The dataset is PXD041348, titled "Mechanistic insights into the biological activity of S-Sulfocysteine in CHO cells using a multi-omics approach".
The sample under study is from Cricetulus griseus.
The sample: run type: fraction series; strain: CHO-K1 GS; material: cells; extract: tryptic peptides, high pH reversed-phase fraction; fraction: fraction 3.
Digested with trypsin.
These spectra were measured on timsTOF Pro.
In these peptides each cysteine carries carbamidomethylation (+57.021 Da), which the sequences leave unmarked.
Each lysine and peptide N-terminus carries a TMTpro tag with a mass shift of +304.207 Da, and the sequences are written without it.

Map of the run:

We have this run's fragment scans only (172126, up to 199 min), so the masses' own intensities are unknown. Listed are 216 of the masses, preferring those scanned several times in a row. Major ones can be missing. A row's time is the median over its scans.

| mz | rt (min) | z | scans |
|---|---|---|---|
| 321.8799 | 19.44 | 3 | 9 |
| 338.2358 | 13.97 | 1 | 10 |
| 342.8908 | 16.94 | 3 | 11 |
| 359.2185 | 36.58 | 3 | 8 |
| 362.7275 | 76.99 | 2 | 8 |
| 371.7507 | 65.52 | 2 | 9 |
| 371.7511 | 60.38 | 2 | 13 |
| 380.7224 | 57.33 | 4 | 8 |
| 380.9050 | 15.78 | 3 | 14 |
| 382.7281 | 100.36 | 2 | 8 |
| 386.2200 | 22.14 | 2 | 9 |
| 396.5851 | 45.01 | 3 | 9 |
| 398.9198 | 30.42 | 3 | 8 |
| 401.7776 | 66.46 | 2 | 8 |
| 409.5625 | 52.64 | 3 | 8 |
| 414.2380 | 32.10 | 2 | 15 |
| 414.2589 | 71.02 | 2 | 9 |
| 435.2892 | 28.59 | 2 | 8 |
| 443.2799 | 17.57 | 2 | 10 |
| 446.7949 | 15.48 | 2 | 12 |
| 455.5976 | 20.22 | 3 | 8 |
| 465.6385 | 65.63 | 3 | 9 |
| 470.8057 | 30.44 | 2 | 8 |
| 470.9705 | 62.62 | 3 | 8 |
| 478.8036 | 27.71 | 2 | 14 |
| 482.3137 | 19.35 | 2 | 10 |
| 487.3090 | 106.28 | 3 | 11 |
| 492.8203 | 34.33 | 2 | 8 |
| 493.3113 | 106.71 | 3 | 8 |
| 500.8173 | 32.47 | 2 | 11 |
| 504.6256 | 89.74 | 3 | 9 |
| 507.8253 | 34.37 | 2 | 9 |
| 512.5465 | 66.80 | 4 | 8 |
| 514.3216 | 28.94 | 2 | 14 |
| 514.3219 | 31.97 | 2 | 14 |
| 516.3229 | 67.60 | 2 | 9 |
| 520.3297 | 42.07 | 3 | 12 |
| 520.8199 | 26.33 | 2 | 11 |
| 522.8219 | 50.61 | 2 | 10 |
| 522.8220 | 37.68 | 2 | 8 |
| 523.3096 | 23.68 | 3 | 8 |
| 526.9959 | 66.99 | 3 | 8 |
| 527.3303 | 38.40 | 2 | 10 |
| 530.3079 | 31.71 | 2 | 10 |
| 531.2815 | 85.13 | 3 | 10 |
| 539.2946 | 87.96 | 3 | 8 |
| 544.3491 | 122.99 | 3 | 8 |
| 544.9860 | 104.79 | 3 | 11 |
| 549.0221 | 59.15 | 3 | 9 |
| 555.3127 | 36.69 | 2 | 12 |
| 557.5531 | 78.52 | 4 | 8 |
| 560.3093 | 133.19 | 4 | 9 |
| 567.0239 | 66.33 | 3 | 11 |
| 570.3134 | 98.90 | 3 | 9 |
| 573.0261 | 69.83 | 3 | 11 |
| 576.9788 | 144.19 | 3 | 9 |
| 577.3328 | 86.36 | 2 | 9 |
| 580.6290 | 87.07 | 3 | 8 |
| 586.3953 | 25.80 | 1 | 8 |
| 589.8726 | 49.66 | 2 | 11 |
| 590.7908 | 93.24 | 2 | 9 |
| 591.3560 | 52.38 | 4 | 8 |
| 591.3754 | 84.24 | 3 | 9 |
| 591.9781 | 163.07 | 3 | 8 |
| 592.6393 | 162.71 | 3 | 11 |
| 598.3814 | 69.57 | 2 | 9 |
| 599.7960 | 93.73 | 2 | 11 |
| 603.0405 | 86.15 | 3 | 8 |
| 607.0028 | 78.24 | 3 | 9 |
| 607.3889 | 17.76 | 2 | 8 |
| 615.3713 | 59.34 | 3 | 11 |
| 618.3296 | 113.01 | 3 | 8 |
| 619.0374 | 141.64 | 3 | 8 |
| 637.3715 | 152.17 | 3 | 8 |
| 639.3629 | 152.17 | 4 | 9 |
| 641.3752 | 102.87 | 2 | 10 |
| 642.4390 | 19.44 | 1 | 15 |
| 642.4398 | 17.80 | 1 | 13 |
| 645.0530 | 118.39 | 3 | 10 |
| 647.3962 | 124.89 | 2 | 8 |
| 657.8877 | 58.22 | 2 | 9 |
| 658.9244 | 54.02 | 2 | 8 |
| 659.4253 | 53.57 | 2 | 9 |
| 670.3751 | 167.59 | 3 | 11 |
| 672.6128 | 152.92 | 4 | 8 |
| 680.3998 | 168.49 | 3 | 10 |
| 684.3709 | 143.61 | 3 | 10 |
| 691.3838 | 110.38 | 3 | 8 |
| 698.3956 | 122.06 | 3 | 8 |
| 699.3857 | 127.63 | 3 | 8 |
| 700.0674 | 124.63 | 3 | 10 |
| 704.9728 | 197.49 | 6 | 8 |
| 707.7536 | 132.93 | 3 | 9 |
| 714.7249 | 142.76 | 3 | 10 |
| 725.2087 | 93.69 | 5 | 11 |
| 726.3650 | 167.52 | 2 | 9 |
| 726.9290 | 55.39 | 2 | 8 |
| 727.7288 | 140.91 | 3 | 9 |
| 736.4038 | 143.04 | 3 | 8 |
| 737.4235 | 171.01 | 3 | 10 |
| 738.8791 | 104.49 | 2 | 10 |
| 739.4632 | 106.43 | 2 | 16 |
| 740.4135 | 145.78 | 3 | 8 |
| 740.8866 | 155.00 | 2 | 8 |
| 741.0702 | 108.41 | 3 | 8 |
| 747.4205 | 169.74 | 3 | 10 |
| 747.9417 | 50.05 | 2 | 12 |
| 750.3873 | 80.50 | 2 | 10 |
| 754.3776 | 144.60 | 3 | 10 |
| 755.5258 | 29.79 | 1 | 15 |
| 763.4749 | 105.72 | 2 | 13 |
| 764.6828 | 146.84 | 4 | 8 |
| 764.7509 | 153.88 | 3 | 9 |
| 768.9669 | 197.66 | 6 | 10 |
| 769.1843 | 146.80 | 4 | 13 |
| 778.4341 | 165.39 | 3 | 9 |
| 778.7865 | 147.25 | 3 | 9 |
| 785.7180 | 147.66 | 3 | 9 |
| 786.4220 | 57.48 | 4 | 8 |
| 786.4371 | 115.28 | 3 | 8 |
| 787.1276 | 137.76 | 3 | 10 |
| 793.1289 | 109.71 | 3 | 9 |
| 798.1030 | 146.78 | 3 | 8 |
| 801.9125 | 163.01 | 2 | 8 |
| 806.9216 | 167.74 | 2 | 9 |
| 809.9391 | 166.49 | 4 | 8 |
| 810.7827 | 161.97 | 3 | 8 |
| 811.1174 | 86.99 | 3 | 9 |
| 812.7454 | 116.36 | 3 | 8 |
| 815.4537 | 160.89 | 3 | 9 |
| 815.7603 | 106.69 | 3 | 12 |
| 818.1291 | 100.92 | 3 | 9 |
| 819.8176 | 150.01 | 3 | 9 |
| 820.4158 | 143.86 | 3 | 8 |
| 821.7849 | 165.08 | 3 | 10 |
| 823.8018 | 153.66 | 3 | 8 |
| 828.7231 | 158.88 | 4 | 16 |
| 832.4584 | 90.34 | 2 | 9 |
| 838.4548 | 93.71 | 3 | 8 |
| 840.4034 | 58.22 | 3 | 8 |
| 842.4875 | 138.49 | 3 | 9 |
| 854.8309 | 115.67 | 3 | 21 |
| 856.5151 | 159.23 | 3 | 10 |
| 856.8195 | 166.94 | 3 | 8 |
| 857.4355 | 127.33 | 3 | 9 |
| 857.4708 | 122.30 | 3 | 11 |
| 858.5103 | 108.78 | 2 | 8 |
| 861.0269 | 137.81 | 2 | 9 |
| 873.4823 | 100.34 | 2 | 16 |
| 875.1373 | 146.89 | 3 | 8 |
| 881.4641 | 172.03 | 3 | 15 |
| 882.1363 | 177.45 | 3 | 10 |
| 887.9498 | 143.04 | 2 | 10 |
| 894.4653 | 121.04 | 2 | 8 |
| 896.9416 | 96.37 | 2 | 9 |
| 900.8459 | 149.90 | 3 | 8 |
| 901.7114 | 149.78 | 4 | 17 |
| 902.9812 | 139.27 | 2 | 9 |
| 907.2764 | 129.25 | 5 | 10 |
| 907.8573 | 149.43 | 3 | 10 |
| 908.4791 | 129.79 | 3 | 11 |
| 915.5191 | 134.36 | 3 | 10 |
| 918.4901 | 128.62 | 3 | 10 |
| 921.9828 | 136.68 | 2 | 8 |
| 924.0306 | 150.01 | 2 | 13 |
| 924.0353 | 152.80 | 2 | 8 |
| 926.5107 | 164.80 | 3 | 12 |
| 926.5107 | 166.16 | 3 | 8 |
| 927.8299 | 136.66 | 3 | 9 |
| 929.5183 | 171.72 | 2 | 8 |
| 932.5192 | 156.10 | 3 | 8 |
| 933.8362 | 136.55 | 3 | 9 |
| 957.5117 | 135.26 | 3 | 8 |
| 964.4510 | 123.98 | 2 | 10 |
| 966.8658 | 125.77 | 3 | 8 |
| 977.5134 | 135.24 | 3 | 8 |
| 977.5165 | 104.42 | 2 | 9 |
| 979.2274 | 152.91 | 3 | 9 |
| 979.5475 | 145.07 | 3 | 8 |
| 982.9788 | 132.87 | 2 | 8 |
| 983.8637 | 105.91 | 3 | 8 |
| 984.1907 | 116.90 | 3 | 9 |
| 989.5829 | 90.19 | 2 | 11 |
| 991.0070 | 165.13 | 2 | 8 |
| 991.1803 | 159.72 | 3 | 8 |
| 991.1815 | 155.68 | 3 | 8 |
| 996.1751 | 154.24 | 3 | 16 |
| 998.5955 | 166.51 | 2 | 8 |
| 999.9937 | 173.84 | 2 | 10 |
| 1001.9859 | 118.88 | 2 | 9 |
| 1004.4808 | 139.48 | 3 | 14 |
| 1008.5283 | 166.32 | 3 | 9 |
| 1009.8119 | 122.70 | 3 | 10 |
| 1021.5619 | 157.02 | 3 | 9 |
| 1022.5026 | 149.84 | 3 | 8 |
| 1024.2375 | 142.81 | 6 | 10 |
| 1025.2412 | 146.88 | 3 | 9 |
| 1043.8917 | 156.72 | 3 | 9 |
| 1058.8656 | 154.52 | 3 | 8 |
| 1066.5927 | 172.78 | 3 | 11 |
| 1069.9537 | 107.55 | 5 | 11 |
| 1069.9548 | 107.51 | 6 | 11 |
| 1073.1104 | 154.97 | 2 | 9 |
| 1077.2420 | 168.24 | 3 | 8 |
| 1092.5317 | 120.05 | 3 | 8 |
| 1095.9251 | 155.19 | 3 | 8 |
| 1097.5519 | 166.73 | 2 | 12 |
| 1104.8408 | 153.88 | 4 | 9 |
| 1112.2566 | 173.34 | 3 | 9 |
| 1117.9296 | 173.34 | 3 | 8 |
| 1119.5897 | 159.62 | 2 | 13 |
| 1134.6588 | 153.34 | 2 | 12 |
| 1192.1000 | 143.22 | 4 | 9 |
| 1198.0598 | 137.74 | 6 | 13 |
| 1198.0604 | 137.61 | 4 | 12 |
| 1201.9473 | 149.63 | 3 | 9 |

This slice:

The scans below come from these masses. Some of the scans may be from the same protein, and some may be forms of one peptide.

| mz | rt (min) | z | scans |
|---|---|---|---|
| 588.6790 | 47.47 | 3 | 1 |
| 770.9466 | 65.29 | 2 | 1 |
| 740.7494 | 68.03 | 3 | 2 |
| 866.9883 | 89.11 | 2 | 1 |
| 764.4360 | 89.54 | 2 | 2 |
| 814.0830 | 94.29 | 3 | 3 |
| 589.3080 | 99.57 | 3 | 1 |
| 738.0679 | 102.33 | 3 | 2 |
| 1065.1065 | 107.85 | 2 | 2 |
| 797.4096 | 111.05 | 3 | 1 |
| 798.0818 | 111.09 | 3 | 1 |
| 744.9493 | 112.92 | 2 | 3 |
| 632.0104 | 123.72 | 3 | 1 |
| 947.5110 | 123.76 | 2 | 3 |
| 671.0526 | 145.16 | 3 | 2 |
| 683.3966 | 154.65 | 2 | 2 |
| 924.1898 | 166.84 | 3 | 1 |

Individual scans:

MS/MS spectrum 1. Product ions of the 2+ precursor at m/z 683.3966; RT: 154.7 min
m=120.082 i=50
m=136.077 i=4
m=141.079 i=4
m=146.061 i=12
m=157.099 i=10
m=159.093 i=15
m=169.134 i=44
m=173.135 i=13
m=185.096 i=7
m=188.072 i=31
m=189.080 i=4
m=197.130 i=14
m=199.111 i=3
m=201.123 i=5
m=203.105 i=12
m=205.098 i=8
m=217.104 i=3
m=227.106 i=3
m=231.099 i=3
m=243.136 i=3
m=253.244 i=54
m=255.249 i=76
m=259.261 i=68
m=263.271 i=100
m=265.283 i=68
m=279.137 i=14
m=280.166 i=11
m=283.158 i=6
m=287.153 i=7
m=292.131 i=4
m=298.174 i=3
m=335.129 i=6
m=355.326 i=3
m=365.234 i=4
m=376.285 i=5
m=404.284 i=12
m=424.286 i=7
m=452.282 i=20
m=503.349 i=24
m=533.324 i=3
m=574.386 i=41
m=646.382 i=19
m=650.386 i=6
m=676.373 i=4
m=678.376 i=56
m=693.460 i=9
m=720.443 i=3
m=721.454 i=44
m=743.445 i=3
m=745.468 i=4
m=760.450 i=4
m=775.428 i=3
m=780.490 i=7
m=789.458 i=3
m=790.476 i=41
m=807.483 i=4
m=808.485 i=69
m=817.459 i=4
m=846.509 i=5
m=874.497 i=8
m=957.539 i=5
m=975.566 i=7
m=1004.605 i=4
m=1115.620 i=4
Best hit: VVAFSPVTEL (0.98)
Peak labels: F immonium = 120.082, y2-H2O = 243.136, int. PVT-H2O = 280.166, int. PVT = 298.174, a1 = 376.285, b1 = 404.284, b2 = 503.349, b3 = 574.386, a4 = 693.460, b4 = 721.454, a5 = 780.490, b5-H2O = 790.476, b5 = 808.485, b7 = 1004.605

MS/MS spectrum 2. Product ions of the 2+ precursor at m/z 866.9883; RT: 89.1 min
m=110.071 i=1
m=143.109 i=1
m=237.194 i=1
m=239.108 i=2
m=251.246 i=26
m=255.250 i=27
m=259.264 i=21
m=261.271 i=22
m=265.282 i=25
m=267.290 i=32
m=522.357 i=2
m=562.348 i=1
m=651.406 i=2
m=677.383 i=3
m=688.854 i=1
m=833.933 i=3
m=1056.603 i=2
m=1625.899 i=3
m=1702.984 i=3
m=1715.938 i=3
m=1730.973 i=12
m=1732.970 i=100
Best hit: SGIDSTAFQAK (0.90)
Peak labels: y2 = 522.357, b3 = 562.348, b4 = 677.383, y7 = 1056.603, prec = 1732.970

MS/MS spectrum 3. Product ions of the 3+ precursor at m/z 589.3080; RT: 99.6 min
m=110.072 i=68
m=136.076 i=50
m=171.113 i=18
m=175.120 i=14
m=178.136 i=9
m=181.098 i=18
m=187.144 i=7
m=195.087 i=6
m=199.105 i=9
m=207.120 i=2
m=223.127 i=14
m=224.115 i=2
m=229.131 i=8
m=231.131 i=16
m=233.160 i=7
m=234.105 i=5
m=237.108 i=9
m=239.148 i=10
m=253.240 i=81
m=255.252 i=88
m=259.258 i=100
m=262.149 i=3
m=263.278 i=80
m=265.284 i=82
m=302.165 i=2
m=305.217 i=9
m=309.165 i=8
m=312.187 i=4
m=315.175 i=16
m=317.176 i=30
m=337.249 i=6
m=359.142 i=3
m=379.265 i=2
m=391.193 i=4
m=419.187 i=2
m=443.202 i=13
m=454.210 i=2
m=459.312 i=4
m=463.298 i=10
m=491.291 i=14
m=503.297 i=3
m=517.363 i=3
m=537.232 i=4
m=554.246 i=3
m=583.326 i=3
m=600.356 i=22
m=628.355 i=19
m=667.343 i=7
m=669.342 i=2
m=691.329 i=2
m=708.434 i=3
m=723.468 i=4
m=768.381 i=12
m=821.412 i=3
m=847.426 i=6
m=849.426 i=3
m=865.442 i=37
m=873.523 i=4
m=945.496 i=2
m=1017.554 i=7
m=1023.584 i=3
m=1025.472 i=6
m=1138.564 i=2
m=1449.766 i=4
Best hit: WHLCPTLYESR (0.99)
Peak labels: H immonium = 110.072, Y immonium = 136.076, y1 = 175.120, y2 = 262.149, intact tag = 305.217, y3 = 391.193, a1 = 463.298, b1 = 491.291, y4-NH3 = 537.232, y4 = 554.246, a2 = 600.356, b2 = 628.355, y5 = 667.343, int. PTLYES = 691.329, y6 = 768.381, y7-H2O = 847.426, y7 = 865.442, y8 = 1025.472, y9 = 1138.564

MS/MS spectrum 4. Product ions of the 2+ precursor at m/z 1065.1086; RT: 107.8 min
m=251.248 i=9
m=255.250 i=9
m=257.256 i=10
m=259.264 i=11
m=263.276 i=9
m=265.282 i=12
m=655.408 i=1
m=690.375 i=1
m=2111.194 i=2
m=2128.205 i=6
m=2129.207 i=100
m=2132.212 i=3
Best hit: QQEPVTSTSLVFGK (0.60)
Peak labels: y3 = 655.408, b3 = 690.375, prec = 2129.207

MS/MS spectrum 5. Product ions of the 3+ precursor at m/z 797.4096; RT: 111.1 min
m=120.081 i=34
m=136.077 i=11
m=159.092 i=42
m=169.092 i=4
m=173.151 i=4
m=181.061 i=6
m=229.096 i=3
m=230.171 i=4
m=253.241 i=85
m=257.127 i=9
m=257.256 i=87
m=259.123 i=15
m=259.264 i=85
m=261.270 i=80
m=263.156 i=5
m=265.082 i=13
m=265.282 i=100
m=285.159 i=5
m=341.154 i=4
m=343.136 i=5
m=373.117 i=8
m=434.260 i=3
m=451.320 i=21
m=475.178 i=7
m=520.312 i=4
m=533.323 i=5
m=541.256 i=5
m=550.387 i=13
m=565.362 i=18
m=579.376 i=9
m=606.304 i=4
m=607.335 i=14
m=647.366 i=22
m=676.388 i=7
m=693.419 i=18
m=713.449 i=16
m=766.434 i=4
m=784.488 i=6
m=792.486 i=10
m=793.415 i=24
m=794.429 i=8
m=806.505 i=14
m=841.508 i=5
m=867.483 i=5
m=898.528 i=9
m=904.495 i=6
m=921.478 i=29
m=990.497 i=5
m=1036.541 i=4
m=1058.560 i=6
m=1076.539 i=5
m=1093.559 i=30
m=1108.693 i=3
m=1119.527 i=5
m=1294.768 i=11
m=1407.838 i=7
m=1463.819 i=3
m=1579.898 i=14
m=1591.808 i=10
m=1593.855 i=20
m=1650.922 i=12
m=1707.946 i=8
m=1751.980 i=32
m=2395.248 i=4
Best hit: AGSSWQCETCLLQNK (0.99)
Peak labels: W immonium = 159.092, y1 = 451.320, y2 = 565.362, b4 = 607.335, y3-NH3 = 676.388, y3 = 693.419, b5 = 793.415, y4 = 806.505, b6 = 921.478

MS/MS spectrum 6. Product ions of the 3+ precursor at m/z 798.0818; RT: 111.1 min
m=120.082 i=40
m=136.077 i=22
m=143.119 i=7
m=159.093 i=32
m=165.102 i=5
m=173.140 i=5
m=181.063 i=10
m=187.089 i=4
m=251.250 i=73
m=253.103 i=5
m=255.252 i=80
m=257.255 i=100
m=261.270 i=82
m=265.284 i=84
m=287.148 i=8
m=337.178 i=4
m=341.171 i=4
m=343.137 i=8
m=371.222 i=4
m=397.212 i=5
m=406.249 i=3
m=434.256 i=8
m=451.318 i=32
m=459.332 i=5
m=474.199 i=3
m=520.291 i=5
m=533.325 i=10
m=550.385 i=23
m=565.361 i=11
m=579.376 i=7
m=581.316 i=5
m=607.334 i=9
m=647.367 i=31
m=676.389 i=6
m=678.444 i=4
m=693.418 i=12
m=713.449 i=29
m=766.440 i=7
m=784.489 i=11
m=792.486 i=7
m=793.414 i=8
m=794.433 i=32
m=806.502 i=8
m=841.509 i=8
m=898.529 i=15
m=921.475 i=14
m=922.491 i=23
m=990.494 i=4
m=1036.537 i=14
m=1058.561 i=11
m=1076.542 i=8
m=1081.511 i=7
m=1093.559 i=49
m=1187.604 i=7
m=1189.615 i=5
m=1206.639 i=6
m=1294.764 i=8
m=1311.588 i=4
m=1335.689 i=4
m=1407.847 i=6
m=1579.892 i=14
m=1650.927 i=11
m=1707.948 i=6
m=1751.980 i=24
Best hit: AGSSWQCETCLLQNK selected as M+2 (0.90)
Peak labels: W immonium = 159.093, y1 = 451.318, y2 = 565.361, b4 = 607.334, y3-NH3 = 676.389, y3 = 693.418, b5 = 793.414, y4 = 806.502, b6 = 921.475, b7 = 1081.511, b9 = 1311.588

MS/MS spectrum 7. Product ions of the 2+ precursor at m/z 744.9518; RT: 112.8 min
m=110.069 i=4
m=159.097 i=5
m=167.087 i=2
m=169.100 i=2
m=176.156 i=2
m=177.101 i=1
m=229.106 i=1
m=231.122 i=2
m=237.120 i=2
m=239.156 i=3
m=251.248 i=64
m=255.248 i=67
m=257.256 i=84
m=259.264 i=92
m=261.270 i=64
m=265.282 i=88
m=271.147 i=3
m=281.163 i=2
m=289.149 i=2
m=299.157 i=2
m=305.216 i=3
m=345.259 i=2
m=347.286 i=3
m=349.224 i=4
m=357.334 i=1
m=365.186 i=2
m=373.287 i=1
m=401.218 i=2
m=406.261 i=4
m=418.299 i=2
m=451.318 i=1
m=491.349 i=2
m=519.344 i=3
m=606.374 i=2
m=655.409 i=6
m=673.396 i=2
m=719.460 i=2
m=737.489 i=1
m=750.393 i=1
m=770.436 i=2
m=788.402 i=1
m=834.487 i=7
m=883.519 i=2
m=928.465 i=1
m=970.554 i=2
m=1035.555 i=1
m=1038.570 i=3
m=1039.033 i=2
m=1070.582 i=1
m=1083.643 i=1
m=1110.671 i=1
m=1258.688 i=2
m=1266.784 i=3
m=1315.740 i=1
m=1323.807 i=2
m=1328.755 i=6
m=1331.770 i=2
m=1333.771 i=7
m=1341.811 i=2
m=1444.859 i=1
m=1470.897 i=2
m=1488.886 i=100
Best hit: TLSIDKGF (0.90)
Peak labels: intact tag = 305.216, b1 = 406.261, a2 = 491.349, b2 = 519.344, b3 = 606.374, y3 = 655.409, b4 = 719.460, y4 = 770.436, b5 = 834.487, y5 = 883.519, y6 = 970.554, y7 = 1083.643, b6 = 1266.784, b7 = 1323.807, prec = 1488.886

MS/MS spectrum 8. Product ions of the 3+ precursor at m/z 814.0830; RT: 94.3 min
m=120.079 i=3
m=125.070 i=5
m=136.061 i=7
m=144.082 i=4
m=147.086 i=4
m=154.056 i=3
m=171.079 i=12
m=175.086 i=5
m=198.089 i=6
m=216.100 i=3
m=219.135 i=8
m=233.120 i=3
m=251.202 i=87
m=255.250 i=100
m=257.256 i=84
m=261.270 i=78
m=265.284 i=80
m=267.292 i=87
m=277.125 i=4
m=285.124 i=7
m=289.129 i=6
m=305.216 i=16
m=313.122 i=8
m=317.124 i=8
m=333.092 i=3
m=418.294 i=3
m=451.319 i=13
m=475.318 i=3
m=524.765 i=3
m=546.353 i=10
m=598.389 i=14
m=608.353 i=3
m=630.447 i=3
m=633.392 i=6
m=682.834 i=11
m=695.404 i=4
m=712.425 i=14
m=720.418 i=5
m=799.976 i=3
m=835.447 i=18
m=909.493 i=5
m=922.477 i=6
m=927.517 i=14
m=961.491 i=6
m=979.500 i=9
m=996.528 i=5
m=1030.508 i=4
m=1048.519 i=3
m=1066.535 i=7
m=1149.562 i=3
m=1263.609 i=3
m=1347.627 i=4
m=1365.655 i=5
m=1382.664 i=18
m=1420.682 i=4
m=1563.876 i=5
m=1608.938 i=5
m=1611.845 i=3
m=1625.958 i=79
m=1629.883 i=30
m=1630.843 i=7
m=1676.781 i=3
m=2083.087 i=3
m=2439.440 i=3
Best hit: LGASSDSGSTNTMNTNFK (0.99)
Peak labels: F immonium = 120.079, intact tag = 305.216, b1 = 418.294, y1 = 451.319, b2 = 475.318, b3 = 546.353, y2 = 598.389, b4 = 633.392, y3-NH3 = 695.404, y3 = 712.425, b5 = 720.418, b6 = 835.447, b7 = 922.477, y5 = 927.517, b8-H2O = 961.491, b8 = 979.500, b9-H2O = 1048.519, b9 = 1066.535, b10-H2O = 1149.562, b11-H2O = 1263.609, b12-NH3 = 1365.655, b12 = 1382.664

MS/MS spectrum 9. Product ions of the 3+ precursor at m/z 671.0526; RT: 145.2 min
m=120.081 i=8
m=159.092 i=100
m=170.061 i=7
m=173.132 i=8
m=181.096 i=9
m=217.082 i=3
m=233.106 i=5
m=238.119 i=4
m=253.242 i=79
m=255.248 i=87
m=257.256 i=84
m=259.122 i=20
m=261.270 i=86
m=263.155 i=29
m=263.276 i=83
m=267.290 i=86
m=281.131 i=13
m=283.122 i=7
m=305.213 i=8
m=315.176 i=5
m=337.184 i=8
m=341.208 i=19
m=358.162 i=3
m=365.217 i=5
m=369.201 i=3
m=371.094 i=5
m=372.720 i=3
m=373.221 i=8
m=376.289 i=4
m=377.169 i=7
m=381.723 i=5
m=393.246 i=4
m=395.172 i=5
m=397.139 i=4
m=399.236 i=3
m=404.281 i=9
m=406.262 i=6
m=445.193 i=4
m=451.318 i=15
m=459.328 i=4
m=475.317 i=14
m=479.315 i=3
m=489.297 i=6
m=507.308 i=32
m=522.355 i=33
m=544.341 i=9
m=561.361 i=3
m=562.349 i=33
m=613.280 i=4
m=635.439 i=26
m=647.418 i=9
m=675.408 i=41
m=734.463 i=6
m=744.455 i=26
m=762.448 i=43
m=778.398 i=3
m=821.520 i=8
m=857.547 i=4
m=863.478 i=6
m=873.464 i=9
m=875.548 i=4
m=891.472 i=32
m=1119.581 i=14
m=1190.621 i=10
Best hit: TTPASELDAWLAK (0.99)
Peak labels: W immonium = 159.092, intact tag = 305.213, int. ELD = 358.162, b1 = 406.262, int. SELD = 445.193, y1 = 451.318, a2 = 479.315, b2-H2O = 489.297, b2 = 507.308, y2 = 522.355, int. PASELD = 613.280, y3 = 635.439, y4 = 821.520, a6 = 863.478, b6-H2O = 873.464, b6 = 891.472, b8 = 1119.581, b9 = 1190.621

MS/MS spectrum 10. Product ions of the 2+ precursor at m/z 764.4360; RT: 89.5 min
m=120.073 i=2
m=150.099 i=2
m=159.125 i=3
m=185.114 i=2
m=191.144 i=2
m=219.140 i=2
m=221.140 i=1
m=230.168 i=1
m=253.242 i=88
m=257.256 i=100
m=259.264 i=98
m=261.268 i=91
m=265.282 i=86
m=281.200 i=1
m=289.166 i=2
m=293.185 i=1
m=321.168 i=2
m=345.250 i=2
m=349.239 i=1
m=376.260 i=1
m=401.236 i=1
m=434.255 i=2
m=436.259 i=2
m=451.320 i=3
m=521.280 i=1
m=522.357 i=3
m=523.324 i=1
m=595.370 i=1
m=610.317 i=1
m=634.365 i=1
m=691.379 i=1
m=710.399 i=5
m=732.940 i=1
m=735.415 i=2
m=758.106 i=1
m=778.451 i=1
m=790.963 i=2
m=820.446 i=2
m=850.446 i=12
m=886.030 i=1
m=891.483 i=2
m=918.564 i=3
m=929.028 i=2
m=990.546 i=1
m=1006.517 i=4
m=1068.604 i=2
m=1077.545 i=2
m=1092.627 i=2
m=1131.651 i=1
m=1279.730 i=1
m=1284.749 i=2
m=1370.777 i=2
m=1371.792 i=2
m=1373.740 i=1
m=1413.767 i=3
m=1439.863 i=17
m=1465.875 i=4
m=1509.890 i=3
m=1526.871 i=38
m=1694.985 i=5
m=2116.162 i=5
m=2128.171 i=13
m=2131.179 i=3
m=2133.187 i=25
Best hit: MSSPLADAK (0.90)
Peak labels: b1 = 436.259, y1 = 451.320, y2 = 522.357, b3 = 610.317, b5 = 820.446, b6 = 891.483, y6 = 918.564, b7 = 1006.517, b8 = 1077.545, y8 = 1092.627

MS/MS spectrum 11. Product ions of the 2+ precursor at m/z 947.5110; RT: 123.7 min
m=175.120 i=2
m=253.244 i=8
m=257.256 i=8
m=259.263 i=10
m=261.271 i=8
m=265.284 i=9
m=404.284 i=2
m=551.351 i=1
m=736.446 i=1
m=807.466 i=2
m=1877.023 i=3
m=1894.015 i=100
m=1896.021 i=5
Best hit: VFANAPDSACVIGLR (0.90)
Peak labels: y1 = 175.120, b1 = 404.284, b2 = 551.351, b4 = 736.446, b5 = 807.466, prec = 1894.015

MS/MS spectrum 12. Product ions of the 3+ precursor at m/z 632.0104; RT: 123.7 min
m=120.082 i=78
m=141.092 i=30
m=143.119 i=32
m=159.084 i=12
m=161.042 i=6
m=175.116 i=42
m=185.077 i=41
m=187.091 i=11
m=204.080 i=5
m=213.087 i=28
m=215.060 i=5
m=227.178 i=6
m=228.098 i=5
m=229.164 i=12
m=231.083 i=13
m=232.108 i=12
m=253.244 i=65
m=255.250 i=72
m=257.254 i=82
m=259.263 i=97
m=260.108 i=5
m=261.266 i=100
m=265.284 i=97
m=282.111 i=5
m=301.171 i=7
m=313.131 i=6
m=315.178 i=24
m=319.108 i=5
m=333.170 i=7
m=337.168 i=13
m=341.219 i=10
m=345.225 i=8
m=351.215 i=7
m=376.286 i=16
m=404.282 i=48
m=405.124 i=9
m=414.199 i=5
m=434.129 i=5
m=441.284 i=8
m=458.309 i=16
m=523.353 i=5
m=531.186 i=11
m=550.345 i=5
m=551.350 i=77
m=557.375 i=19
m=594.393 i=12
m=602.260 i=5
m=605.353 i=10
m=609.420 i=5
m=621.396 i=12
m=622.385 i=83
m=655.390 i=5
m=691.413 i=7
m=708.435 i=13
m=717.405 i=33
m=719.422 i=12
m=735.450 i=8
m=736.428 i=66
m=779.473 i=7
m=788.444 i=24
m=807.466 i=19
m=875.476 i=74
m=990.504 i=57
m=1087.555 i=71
The same neutral mass as scan 11, in a different charge state and at about the same time. The peaks in common include that scan's b1, b2, b5 and y1.
Best hit: VFANAPDSACVIGLR (0.99)
Peak labels: F immonium = 120.082, y1 = 175.116, int. PD = 213.087, int. CV = 260.108, int. SAC = 319.108, y3 = 345.225, a1 = 376.286, b1 = 404.282, y4-NH3 = 441.284, y4 = 458.309, a2 = 523.353, int. PDSAC = 531.186, b2 = 551.350, y5 = 557.375, a3 = 594.393, b3 = 622.385, a4 = 708.435, y6 = 717.405, b4 = 736.428, a5 = 779.473, y7 = 788.444, b5 = 807.466, y8 = 875.476, y9 = 990.504, y10 = 1087.555

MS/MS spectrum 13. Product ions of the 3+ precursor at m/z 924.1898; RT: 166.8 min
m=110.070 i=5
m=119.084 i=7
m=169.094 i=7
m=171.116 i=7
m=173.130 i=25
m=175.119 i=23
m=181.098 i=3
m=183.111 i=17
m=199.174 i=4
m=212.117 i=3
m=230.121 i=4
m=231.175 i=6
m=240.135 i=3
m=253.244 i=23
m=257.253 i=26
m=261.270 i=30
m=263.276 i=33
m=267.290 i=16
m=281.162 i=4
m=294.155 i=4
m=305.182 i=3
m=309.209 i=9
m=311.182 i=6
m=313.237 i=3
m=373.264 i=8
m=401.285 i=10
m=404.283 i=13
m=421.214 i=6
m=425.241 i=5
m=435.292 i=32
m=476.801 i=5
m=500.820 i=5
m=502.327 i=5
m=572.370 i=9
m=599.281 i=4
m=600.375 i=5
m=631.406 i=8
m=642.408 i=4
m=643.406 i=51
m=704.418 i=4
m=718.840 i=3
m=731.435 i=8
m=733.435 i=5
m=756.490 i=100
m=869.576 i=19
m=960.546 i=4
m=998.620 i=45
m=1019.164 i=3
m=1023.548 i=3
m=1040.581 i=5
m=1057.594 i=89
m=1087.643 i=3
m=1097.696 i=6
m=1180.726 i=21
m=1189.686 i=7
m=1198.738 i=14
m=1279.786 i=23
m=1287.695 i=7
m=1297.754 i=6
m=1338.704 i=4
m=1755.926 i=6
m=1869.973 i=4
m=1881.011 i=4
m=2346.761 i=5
Best hit: VPAALLEVTVADTEPTQTQTLLR (0.99)
Peak labels: y1 = 175.119, int. PAA = 240.135, y3 = 401.285, b1 = 404.283, y4 = 502.327, b3 = 572.370, b4 = 643.406, y6 = 731.435, b5 = 756.490, b6 = 869.576, y8 = 960.546, b7 = 998.620, y9-NH3 = 1040.581, y9 = 1057.594, b8 = 1097.696, b9-H2O = 1180.726, b9 = 1198.738, b10-H2O = 1279.786, y11 = 1287.695, y16-NH3 = 1755.926

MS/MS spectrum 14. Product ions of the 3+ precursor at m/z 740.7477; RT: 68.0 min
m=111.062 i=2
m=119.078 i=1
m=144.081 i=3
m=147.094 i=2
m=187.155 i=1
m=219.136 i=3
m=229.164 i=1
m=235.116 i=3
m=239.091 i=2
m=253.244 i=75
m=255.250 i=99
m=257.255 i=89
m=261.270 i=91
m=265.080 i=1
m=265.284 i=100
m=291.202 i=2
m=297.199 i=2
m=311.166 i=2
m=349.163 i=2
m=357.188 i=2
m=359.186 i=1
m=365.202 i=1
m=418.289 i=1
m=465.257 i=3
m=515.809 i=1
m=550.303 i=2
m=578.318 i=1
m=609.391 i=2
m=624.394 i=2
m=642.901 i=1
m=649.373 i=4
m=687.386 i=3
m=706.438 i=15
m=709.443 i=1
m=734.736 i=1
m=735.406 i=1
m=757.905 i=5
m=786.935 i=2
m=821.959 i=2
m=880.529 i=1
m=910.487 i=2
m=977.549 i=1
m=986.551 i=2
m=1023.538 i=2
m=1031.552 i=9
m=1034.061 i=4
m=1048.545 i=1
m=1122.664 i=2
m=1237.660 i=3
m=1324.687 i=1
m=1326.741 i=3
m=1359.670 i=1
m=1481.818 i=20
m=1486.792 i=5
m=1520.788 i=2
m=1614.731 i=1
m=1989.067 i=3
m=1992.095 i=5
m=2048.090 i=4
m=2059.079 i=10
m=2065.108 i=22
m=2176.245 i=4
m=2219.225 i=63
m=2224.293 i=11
Best hit: CIACESGKPGTK (0.50)
Peak labels: b2 = 578.318, y3 = 609.391, b3 = 649.373, y4 = 706.438, prec-H2O 3+ = 734.736, b8 2+ = 757.905, y10 2+ = 821.959

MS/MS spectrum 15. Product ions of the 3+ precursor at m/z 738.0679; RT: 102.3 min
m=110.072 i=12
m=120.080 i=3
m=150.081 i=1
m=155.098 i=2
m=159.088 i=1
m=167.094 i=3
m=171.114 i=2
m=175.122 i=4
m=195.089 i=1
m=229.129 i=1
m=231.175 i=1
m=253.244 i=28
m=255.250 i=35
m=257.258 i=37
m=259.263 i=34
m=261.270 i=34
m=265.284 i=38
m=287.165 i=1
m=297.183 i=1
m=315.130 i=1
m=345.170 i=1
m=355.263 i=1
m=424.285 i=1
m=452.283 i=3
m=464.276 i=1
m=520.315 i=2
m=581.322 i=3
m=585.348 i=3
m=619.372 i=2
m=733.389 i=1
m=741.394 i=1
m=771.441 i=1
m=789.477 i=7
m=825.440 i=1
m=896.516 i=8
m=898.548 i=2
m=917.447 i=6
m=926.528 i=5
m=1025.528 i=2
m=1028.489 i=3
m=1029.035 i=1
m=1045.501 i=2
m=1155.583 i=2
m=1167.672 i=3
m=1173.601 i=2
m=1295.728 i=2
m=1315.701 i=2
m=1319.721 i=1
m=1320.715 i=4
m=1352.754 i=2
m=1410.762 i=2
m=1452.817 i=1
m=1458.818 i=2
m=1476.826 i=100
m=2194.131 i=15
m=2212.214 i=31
Best hit: TNVLGHLQQGGAPTPFDR (0.90)
Peak labels: H immonium = 110.072, F immonium = 120.080, y1 = 175.122, b2 = 520.315, b3 = 619.372, b5 = 789.477, y9 = 917.447, b6 = 926.528, y10-NH3 = 1028.489, y10 = 1045.501, b8 = 1167.672, b9 = 1295.728, b10 = 1352.754

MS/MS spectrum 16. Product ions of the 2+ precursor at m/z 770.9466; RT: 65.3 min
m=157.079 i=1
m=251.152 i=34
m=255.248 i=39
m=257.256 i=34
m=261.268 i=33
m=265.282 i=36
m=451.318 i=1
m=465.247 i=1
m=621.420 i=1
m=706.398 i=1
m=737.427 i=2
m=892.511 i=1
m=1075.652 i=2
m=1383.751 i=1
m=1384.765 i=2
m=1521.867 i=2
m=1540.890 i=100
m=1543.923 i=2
Best hit: GLSSGVGGGGGK (0.75)
Peak labels: y1 = 451.318, b5 = 706.398, y8 = 892.511, prec = 1540.890

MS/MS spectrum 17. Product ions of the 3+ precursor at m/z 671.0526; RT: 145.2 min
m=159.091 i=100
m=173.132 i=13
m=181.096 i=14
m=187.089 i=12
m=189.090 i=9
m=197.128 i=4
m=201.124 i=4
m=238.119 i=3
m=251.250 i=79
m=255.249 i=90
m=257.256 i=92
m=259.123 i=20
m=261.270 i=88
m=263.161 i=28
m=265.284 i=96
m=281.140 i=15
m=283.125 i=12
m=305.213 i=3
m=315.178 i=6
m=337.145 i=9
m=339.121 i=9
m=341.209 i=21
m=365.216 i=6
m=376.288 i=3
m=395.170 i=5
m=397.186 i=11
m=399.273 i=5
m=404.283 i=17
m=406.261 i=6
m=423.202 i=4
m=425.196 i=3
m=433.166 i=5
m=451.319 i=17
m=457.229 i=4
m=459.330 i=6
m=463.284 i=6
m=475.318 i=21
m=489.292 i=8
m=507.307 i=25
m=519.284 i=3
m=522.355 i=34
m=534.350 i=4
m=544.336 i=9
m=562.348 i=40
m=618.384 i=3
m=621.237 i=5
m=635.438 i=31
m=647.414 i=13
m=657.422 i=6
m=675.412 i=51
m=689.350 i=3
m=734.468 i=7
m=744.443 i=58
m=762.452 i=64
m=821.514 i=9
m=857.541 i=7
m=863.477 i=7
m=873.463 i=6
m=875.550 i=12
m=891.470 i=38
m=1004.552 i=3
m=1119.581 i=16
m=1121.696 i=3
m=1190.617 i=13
The same precursor as scan 9 and at about the same time. Shared peaks include that scan's b2, b6, b8, b9, y1, y2, y3 and y4.
Best hit: TTPASELDAWLAK (0.99)
Peak labels: W immonium = 159.091, intact tag = 305.213, b1 = 406.261, y1 = 451.319, b2-H2O = 489.292, b2 = 507.307, y2 = 522.355, y3 = 635.438, y4 = 821.514, a6 = 863.477, b6-H2O = 873.463, b6 = 891.470, b7 = 1004.552, b8 = 1119.581, b9 = 1190.617

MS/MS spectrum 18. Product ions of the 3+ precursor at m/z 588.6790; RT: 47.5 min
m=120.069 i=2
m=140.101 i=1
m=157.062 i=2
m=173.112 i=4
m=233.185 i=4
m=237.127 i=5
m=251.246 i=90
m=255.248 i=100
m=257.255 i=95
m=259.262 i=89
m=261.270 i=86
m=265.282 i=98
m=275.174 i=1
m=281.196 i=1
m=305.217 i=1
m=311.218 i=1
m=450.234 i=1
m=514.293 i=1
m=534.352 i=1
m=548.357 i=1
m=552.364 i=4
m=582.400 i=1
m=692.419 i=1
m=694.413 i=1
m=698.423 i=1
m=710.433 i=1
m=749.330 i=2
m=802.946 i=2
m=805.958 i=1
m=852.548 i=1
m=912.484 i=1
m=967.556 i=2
Best hit: KDDSSATK (0.90)
Peak labels: y2-H2O = 534.352, y2 = 552.364, y4-H2O = 692.419, y4 = 710.433, b2 = 852.548, y6 = 912.484, b3 = 967.556

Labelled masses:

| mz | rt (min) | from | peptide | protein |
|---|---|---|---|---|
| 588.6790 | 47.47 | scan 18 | KDDSSATK | Nup153 |
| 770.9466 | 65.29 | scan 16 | GLSSGVGGGGGK (uncertain) | Nup153, if the peptide is right |
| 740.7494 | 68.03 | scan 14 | CIACESGKPGTK (only a guess) | Nup153, if the peptide is right |
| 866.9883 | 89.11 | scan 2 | SGIDSTAFQAK | Nup153 |
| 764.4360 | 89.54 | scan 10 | MSSPLADAK | Nup153 |
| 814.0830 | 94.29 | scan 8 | LGASSDSGSTNTMNTNFK | Nup153 |
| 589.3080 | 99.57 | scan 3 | WHLCPTLYESR | CUNH11orf68 |
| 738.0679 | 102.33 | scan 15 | TNVLGHLQQGGAPTPFDR | Pfkl |
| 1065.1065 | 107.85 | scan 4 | QQEPVTSTSLVFGK (uncertain) | Nup153, if the peptide is right |
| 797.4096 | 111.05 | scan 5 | AGSSWQCETCLLQNK | Nup153 |
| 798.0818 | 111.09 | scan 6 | AGSSWQCETCLLQNK selected as M+2 | Nup153 |
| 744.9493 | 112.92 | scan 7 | TLSIDKGF | Pfkl |
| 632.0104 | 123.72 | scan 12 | VFANAPDSACVIGLR | Pfkl |
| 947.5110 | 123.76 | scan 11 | VFANAPDSACVIGLR | Pfkl |
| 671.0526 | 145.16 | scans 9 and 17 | TTPASELDAWLAK | CUNH11orf68 |
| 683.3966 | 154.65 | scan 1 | VVAFSPVTEL | Pfkl |
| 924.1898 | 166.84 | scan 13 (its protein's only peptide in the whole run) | VPAALLEVTVADTEPTQTQTLLR | Piezo1 (rests on one peptide) |

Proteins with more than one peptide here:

- Scans 1, 7, 11, 12 and 15: 4 peptides of ATP-dependent 6-phosphofructokinase (Pfkl, A0A8C2M7T8). These scans cover residues 655-672, 699-713, 716-725 and 773-780 of its 780 residues.
- Scans 2, 5, 6, 8, 10 and 18: 5 peptides of Nuclear pore complex protein Nup153 (Nup153, A0A8C2MQX2). These scans cover residues 319-327, 344-354, 654-668, 924-941 and 1062-1069 of its 1466 residues. Scans 4, 14 and 16 may belong here too.
- Scans 3, 9 and 17: 2 peptides of UPF0696 protein C11orf68 homolog (CUNH11orf68, A0A3L7HYL3). These scans cover residues 85-97 and 260-270 of its 292 residues.